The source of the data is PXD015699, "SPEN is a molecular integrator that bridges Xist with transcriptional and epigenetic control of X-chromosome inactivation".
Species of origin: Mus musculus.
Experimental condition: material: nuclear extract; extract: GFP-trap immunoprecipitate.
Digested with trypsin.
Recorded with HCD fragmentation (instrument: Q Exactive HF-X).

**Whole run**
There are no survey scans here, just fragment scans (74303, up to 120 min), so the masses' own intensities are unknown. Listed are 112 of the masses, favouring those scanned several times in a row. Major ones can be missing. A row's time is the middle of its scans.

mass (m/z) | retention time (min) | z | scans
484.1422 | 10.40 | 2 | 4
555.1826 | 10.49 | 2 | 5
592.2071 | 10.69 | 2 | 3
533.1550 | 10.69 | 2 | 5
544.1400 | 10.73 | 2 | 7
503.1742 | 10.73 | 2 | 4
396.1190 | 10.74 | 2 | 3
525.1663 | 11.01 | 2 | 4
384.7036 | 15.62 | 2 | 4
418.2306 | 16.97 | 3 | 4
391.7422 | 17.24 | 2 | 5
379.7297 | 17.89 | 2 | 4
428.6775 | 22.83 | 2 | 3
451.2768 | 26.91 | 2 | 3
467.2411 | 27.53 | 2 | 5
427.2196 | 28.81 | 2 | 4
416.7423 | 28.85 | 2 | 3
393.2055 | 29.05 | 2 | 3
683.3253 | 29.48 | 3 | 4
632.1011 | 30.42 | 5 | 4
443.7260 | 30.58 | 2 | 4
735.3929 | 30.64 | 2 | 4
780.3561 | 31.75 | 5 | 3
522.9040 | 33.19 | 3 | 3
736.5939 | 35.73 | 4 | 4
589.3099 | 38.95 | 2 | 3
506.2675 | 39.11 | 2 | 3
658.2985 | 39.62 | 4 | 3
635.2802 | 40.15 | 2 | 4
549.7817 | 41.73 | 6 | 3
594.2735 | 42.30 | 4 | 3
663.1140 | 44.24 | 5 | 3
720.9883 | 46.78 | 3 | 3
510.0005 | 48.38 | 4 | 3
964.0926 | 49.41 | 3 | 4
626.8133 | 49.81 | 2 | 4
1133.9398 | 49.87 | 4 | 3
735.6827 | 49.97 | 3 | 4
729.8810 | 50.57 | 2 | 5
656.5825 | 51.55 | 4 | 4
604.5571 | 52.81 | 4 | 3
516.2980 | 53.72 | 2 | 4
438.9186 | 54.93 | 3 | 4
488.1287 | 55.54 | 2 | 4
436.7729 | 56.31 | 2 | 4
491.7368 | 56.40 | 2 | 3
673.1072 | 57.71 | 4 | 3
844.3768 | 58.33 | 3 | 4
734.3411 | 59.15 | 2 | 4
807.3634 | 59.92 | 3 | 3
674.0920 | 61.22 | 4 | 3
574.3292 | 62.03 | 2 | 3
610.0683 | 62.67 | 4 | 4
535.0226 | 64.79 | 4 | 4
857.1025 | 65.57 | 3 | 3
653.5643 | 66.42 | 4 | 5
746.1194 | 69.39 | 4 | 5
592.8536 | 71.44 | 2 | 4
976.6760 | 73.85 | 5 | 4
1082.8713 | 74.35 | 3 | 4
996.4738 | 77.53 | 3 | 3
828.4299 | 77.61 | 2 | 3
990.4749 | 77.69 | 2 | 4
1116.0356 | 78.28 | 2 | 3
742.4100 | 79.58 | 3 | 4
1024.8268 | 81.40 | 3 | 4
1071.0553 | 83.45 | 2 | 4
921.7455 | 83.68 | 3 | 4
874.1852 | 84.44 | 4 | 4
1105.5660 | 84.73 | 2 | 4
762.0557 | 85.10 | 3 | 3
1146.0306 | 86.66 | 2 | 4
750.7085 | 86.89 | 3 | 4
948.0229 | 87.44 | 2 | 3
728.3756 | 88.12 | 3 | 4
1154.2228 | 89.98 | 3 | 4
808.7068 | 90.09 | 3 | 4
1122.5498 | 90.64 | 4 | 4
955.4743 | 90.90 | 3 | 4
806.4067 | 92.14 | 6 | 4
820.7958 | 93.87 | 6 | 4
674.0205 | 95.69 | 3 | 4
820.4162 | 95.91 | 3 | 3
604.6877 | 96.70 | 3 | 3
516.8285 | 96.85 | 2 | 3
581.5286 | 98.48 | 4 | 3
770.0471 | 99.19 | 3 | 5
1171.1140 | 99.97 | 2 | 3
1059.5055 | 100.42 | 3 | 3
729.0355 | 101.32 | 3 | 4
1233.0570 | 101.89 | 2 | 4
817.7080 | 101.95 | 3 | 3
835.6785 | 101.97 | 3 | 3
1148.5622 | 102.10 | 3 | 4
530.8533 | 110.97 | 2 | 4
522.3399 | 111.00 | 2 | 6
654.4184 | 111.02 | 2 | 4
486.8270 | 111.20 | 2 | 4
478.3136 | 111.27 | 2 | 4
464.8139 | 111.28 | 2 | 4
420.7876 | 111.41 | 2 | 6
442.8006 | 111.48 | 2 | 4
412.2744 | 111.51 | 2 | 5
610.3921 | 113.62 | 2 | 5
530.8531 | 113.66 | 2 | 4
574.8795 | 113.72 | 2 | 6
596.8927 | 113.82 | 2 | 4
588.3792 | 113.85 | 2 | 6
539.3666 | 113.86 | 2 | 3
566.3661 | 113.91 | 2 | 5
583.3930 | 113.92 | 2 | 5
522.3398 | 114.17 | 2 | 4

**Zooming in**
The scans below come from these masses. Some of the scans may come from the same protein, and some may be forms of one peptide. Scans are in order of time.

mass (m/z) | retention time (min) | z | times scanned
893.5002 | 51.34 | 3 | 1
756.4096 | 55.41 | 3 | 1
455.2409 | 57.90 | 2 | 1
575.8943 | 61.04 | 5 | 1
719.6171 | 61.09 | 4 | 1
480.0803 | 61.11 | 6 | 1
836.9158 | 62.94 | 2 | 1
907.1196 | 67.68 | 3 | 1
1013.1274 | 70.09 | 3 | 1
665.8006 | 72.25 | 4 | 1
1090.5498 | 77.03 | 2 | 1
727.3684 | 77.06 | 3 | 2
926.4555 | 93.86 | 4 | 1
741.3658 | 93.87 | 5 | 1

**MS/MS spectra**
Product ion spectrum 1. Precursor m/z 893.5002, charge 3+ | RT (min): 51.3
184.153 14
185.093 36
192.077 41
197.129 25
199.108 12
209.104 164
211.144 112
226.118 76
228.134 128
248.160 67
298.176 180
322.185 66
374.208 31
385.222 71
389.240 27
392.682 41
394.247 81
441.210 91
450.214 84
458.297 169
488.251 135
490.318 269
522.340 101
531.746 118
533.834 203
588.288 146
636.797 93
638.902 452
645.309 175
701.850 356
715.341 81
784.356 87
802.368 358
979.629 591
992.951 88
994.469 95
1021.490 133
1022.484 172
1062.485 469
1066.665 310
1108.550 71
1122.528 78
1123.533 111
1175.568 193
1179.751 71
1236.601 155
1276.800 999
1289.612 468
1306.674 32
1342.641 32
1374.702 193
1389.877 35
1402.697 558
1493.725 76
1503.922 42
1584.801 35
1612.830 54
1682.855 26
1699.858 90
Likeliest peptide: RLDSENSPYLNLPISPPAKKPLTK
Confidence in the match: 0.99
Other possibilities: none
Source protein: Steroid hormone receptor ERR2 (Esrrb, Q61539)
Fragment assignments:
185.093: int SP
211.144: int LP
228.134: int LN
248.160: y2
298.176: int PIS
374.208: int PYL
385.222: b3
392.682: b7-H2O(2+)
394.247: int PPAK
441.210: b8-H2O(2+)
450.214: b8(2+)
458.297: y4
488.251: int PYLN
490.318: y9(2+)
522.340: int PPAKK
531.746: b9(2+)
533.834: y10(2+)
588.288: b10(2+)
636.797: b11-NH3(2+)
638.902: y12(2+)
645.309: b11(2+)
701.850: b12(2+)
715.341: b6
784.356: b7-H2O
802.368: b7
979.629: y9
1062.485: b9
1066.665: y10
1175.568: b10
1179.751: y11
1276.800: y12
1289.612: b11
1374.702: a12
1389.877: y13
1402.697: b12
1503.922: y14
1612.830: b14
1699.858: b15

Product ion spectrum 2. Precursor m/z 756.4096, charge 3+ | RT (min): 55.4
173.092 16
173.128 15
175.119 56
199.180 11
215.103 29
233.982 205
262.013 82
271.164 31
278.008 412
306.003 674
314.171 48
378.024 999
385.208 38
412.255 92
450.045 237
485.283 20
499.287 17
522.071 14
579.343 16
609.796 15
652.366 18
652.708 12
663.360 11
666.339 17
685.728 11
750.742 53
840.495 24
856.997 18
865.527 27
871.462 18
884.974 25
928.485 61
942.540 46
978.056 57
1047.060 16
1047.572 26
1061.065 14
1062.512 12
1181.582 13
Likeliest peptide: RRLDSENSPYLNLPISPPAK
Confidence in the match: 0.90
Other possibilities: none
Source protein: Steroid hormone receptor ERR2 (Esrrb, Q61539)
Fragment assignments:
271.164: b4(2+)
412.255: y4
499.287: y5
609.796: b10(2+)
666.339: b11(2+)
884.974: b15(2+)
928.485: b16(2+)
1047.060: y19-H2O(2+)
1061.065: b19(2+)

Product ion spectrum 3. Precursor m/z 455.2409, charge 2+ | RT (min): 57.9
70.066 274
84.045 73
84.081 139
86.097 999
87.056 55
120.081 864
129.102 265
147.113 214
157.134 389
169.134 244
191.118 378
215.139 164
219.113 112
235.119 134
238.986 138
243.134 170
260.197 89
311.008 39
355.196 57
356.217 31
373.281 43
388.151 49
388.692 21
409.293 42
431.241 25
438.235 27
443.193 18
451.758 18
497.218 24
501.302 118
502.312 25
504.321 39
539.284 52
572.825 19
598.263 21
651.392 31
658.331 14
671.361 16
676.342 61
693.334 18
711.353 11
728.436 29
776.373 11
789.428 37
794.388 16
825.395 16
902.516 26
Likeliest peptide: EEFMILK
Confidence in the match: 0.98
Other possibilities: none
Source protein: Steroid hormone receptor ERR2 (Esrrb, Q61539)
Fragment assignments:
84.045: E-H2O immonium
84.081: K-NH3 immonium
86.097: L/I immonium
120.081: F immonium
129.102: y1-H2O
147.113: y1
260.197: y2
373.281: y3
388.151: b3-H2O
504.321: y4
651.392: y5
Probable second peptide in the scan: AFLEILHTYQK (3+), giving b2 219.113, y3 438.235, y4 539.284, y5 676.342, y6 789.428

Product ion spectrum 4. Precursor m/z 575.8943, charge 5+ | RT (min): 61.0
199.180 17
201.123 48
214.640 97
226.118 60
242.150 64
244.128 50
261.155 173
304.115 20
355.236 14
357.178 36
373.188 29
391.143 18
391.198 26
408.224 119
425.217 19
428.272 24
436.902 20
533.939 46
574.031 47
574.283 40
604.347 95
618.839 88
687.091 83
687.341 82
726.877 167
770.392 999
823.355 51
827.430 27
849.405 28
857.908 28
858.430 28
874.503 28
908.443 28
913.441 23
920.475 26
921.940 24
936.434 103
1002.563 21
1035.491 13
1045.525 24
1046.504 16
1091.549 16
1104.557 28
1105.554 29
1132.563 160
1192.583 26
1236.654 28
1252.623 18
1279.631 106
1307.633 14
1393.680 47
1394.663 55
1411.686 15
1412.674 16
Likeliest peptide: LQDLLHEALQDYELSQRHEEPRR
Confidence in the match: 0.90
Other possibilities: none
Source protein: Steroid hormone receptor ERR2 (Esrrb, Q61539)
Fragment assignments:
214.640: y3(2+)
242.150: b2
357.178: b3
428.272: y3
533.939: y12(3+)
849.405: y13-NH3(2+)
857.908: y13(2+)
913.441: y14-NH3(2+)
920.475: b8
921.940: y14(2+)

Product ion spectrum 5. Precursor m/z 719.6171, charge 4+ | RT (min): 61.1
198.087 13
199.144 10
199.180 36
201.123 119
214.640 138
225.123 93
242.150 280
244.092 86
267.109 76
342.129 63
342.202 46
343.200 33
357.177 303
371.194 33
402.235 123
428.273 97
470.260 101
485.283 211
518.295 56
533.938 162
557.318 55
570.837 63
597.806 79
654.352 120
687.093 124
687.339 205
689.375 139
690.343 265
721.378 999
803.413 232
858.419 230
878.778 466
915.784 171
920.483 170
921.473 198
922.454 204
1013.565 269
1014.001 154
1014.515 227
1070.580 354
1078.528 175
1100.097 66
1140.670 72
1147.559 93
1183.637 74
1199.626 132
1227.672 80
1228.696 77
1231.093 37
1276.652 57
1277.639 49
The same neutral mass as scan 4, in a different charge state and at about the same time. Recurring here: scan 4's b2, b3, b8, y3, y3(2+) and y12(3+).
Likeliest peptide: LQDLLHEALQDYELSQRHEEPRR
Confidence in the match: 0.99
Other possibilities: none
Source protein: Steroid hormone receptor ERR2 (Esrrb, Q61539)
Fragment assignments:
214.640: y3(2+)
225.123: b2-NH3
242.150: b2
342.202: int DLL
357.177: b3
428.273: y3
470.260: b4
485.283: int LSQR
533.938: y12(3+)
557.318: y4
597.806: y9(2+)
654.352: y10(2+)
878.778: y21(3+)
920.483: b8
1014.001: y16(2+)
1078.528: y17(2+)
1276.652: b11

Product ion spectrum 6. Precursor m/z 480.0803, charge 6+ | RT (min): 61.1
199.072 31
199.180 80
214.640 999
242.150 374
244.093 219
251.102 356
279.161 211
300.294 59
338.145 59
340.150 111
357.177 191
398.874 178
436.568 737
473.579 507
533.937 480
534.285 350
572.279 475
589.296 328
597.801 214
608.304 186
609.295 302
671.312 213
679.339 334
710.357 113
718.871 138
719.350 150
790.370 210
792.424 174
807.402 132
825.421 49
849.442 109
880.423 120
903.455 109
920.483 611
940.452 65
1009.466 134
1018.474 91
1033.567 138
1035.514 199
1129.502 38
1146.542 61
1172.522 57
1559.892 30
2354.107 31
Same neutral mass as scan 5, at another charge and at about the same time. The peaks in common include that scan's b2, b3, b8, y3(2+) and y12(3+).
Likeliest peptide: LQDLLHEALQDYELSQRHEEPRR
Confidence in the match: 0.99
Other possibilities: none
Source protein: Steroid hormone receptor ERR2 (Esrrb, Q61539)
Fragment assignments:
214.640: y3(2+)
242.150: b2
244.093: int QD
279.161: y4(2+)
338.145: int HEA
340.150: b3-NH3
357.177: b3
398.874: y9(3+)
436.568: y10(3+)
533.937: y12(3+)
572.279: y13(3+)
589.296: y9-NH3(2+)
710.357: y11-NH3(2+)
718.871: y11(2+)
719.350: y17(3+)
849.442: b7
903.455: b8-NH3
920.483: b8
940.452: b16-NH3(2+)
1033.567: b9

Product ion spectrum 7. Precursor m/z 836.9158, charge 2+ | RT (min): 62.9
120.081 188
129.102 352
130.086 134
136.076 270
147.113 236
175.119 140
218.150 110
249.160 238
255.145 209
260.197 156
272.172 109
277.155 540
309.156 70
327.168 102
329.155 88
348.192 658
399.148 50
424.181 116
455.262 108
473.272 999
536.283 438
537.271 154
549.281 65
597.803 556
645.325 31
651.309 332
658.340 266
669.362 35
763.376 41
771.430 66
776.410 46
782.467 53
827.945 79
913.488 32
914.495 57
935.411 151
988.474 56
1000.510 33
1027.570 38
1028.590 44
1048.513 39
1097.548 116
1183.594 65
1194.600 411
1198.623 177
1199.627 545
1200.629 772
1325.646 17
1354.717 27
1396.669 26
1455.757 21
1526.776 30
Likeliest peptide: LYAMPPNDIPEGDIK
Confidence in the match: 0.99
Other possibilities: none
Source protein: Steroid hormone receptor ERR2 (Esrrb, Q61539)
Fragment assignments:
129.102: y1-H2O
130.086: y1-NH3
136.076: Y immonium
147.113: y1
249.160: a2
260.197: y2
277.155: b2
309.156: int PPN
348.192: b3
399.148: int PEGD
424.181: int PPND
537.271: int PPNDI
549.281: y10(2+)
597.803: y11(2+)
658.340: y6
771.430: y7
1097.548: y10
1194.600: y11
1325.646: y12
1396.669: y13
Probable second peptide in the scan: RGDINLLMLGDPGTAK (2+), giving y2 218.150, b3 329.155, y5 473.272, y7 645.325, b8 913.488, b11 1198.623

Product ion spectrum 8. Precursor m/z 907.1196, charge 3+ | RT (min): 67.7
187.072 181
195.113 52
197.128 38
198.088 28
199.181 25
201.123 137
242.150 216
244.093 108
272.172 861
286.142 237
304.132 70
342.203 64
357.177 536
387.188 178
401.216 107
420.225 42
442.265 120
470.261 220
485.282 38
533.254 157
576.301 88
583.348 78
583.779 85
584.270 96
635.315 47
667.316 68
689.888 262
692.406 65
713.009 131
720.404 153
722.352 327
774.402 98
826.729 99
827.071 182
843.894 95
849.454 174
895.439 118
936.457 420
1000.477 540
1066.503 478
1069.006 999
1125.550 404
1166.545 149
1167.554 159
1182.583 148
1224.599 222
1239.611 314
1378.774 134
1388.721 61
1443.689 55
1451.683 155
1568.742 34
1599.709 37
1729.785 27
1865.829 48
Against scan 4, the neutral mass is about 156.10 Da lighter. Recurring here: that scan's b2 and b3. Shifted by that mass, divided by the ion's charge: scan 4's y3 to 272.172 (y2 here), y14(2+) to 843.894 (y13(2+) here).
Likeliest peptide: LQDLLHEALQDYELSQRHEEPR
Confidence in the match: 0.99
Other possibilities: none
Source protein: Steroid hormone receptor ERR2 (Esrrb, Q61539)
Fragment assignments:
201.123: int LS
242.150: b2
244.093: int QD
272.172: y2
342.203: int DLL
357.177: b3
401.216: y3
442.265: a4
470.261: b4
485.282: int LSQR
576.301: y9(2+)
583.348: b5
667.316: y5
692.406: a6
720.404: b6
722.352: y11(2+)
843.894: y13(2+)
849.454: b7
1000.477: y16(2+)
1069.006: y17(2+)
1125.550: y18(2+)
1224.599: b20(2+)
1239.611: y20(2+)
1443.689: y11
1568.742: b13

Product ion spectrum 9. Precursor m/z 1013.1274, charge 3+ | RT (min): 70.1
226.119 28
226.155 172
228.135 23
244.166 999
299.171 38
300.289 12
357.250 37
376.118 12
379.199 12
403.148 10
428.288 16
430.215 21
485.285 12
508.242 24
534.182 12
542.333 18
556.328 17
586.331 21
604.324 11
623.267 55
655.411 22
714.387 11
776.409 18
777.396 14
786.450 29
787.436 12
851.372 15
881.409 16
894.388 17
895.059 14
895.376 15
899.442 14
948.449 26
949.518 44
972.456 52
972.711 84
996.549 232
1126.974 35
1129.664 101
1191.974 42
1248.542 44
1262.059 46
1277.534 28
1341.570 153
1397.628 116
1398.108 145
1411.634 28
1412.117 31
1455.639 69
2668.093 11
Likeliest peptide: KSYEDCTSGIM(+15.99)ED(-18.01)SAIKCEYMLNAIPK
Confidence in the match: 0.05
Other possibilities: KSYEDCTSGIM(+15.99)E(-18.01)DSAIKCEYMLNAIPK [0.05]; KSYEDCTSGIM(+15.99)EDSAIKCE(-18.01)YMLNAIPK [0.05]; KSYEDCTSGIM(+15.99)EDS(-18.01)AIKCEYMLNAIPK [0.05]; something else [0.80]
Too few site-determining ions to place the modification firmly.
Source protein: Steroid hormone receptor ERR2 (Esrrb, Q61539), if the peptide is right
Fragment assignments (first sequence):
226.155: y2-H2O
228.135: int LN
244.166: y2
299.171: int LNA
357.250: y3
379.199: b3
428.288: y4
430.215: int MLNA
508.242: b4
542.333: y5
623.267: b5
655.411: y6
786.450: y7
949.518: y8
1191.974: b21(2+)
1248.542: b22(2+)
1397.628: b25(2+)
1411.634: y25(2+)

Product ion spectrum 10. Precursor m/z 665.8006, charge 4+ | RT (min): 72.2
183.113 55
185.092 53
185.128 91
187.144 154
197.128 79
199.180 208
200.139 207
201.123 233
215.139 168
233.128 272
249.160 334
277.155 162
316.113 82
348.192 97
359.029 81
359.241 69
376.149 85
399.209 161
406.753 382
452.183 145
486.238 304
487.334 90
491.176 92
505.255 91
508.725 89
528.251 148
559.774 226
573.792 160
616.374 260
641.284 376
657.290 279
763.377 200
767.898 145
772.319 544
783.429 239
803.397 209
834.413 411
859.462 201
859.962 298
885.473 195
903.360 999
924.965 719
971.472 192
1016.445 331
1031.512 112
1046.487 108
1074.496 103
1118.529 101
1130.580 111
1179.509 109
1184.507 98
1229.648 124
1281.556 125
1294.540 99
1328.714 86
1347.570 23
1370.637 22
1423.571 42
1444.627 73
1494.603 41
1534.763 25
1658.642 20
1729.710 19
Likeliest peptide: SLPYDDKLAYAEDYIMDEEHSR
Confidence in the match: 0.99
Other possibilities: none
Source protein: Steroid hormone receptor ERR2 (Esrrb, Q61539)
Fragment assignments:
183.113: b2-H2O
201.123: b2
316.113: int AED
348.192: int LAY
376.149: int PYD
399.209: y3
452.183: y7(2+)
491.176: int PYDD
508.725: y8(2+)
528.251: y4
657.290: y5
772.319: y6
903.360: y7
1016.445: y8
1179.509: y9
1294.540: y10
1423.571: y11
1494.603: y12

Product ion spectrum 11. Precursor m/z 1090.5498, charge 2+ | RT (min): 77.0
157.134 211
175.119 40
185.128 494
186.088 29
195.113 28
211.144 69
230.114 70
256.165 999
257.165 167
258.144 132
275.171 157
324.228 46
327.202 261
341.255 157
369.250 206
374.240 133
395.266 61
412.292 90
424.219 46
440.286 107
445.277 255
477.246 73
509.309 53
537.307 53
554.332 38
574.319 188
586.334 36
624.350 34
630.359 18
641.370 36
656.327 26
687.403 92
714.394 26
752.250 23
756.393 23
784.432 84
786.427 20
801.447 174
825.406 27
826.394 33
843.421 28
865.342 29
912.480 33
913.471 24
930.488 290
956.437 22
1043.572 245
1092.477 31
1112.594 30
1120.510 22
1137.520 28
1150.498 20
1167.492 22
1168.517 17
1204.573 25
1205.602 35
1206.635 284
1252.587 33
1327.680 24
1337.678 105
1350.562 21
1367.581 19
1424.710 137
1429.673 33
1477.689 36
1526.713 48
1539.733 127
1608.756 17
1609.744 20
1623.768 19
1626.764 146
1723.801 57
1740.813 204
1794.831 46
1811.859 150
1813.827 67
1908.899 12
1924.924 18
Likeliest peptide: ALALANSDSMYIENLEAVQK
Confidence in the match: 0.99
Other possibilities: none
Source protein: Steroid hormone receptor ERR2 (Esrrb, Q61539)
Fragment assignments:
157.134: a2
185.128: b2
186.088: int AN
256.165: b3
258.144: y2-NH3
275.171: y2
341.255: a4
369.250: b4
374.240: y3
412.292: a5
440.286: b5
445.277: y4
537.307: b6-NH3
554.332: b6
574.319: y5
687.403: y6
756.393: b8
801.447: y7
825.406: b9-H2O
826.394: b9-NH3
843.421: b9
912.480: y8-H2O
930.488: y8
1043.572: y9
1137.520: b11
1206.635: y10
1337.678: y11
1424.710: y12
1539.733: y13
1608.756: y14-H2O
1609.744: y14-NH3
1626.764: y14
1740.813: y15
1794.831: y16-NH3
1811.859: y16
1924.924: y17

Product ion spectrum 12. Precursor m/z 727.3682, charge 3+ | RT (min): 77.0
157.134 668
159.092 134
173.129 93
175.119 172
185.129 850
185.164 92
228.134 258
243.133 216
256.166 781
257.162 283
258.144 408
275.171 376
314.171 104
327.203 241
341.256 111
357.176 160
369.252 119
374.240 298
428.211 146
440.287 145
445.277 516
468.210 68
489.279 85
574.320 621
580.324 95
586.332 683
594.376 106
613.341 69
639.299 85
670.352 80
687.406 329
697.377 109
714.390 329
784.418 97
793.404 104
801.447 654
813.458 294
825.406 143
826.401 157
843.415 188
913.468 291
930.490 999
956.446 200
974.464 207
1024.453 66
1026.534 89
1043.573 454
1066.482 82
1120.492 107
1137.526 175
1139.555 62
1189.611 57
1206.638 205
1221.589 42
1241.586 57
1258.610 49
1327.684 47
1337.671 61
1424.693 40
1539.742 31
The same neutral mass as scan 11, in a different charge state and at about the same time. Shared peaks include that scan's y5, y6, y7, y8, y9, y10, y11 and y13.
Likeliest peptide: ALALANSDSMYIENLEAVQK
Confidence in the match: 0.99
Other possibilities: none
Source protein: Steroid hormone receptor ERR2 (Esrrb, Q61539)
Fragment assignments:
157.134: a2
185.129: b2
228.134: int NL
243.133: int IE
256.166: b3
257.162: y2-H2O
258.144: y2-NH3
275.171: y2
314.171: int LEA
341.256: a4
357.176: int IEN
369.252: b4
374.240: y3
428.211: int NLEA
440.287: b5
445.277: y4
574.320: y5
687.406: y6
784.418: y7-NH3
801.447: y7
825.406: b9-H2O
826.401: b9-NH3
843.415: b9
913.468: y8-NH3
930.490: y8
956.446: b10-H2O
974.464: b10
1043.573: y9
1120.492: b11-NH3
1137.526: b11
1189.611: y10-NH3
1206.638: y10
1337.671: y11
1539.742: y13

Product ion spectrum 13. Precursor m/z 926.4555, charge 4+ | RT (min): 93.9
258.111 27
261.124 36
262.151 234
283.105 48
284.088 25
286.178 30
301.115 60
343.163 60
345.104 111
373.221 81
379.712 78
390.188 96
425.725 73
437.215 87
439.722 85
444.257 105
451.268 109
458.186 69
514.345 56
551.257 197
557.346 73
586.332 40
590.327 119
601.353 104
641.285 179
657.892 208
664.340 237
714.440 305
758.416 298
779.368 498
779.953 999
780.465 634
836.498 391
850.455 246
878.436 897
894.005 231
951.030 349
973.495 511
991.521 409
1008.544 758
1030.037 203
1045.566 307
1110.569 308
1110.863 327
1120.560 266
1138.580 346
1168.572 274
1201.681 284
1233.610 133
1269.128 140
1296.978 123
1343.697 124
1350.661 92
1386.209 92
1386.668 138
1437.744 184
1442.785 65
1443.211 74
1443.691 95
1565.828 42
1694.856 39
Likeliest peptide: SLPYDDKLAYAEDYIMDEEHSRLVGLLDLYR
Confidence in the match: 0.60
Other possibilities: something else [0.40]
Source protein: Steroid hormone receptor ERR2 (Esrrb, Q61539), if the peptide is right
Fragment assignments:
451.268: y3
850.455: y14(2+)
973.495: y16(2+)
1030.037: y17(2+)
1233.610: y20(2+)
1269.128: y21(2+)
1350.661: y22(2+)

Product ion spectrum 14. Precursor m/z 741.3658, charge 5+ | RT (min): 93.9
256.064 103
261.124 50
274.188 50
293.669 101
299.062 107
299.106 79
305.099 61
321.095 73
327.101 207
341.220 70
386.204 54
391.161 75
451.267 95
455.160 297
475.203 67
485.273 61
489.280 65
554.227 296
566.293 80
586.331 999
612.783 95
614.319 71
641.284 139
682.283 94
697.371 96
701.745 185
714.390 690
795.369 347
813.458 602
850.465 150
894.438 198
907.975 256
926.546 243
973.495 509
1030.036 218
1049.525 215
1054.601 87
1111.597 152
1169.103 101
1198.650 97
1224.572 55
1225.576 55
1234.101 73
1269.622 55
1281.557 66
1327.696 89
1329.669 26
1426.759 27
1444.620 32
Likeliest peptide: SLPYDDKLAYAEDYIMDEEHSRLVGLLDLYR
Confidence in the match: 0.60
Other possibilities: something else [0.40]
Source protein: Steroid hormone receptor ERR2 (Esrrb, Q61539), if the peptide is right
Fragment assignments:
451.267: y3
566.293: y4
850.465: y14(2+)
907.975: y15(2+)
973.495: y16(2+)
1030.036: y17(2+)

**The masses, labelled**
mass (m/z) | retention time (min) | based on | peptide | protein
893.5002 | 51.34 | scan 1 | RLDSENSPYLNLPISPPAKKPLTK | Esrrb
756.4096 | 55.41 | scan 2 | RRLDSENSPYLNLPISPPAK | Esrrb
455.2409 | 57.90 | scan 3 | EEFMILK | Esrrb
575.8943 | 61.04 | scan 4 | LQDLLHEALQDYELSQRHEEPRR | Esrrb
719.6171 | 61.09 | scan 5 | LQDLLHEALQDYELSQRHEEPRR | Esrrb
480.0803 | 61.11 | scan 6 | LQDLLHEALQDYELSQRHEEPRR | Esrrb
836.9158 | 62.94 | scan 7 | LYAMPPNDIPEGDIK | Esrrb
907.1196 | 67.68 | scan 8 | LQDLLHEALQDYELSQRHEEPR | Esrrb
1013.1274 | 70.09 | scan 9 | KSYEDCTSGIM(+15.99)ED(-18.01)SAIKCEYMLNAIPK (only a guess) | Esrrb, if the peptide is right
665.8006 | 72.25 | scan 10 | SLPYDDKLAYAEDYIMDEEHSR | Esrrb
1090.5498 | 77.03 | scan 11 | ALALANSDSMYIENLEAVQK | Esrrb
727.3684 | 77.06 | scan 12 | ALALANSDSMYIENLEAVQK | Esrrb
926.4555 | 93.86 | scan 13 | SLPYDDKLAYAEDYIMDEEHSRLVGLLDLYR (uncertain) | Esrrb, if the peptide is right
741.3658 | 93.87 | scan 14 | SLPYDDKLAYAEDYIMDEEHSRLVGLLDLYR (uncertain) | Esrrb, if the peptide is right

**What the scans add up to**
- Scans 1, 2, 3, 4, 5, 6, 7, 8, 10, 11 and 12: 8 peptides of Steroid hormone receptor ERR2 (Esrrb, Q61539). These scans cover residues 187-211, 224-238, 292-313 and 339-388 of its 433 residues. Scans 9, 13 and 14 may belong here too.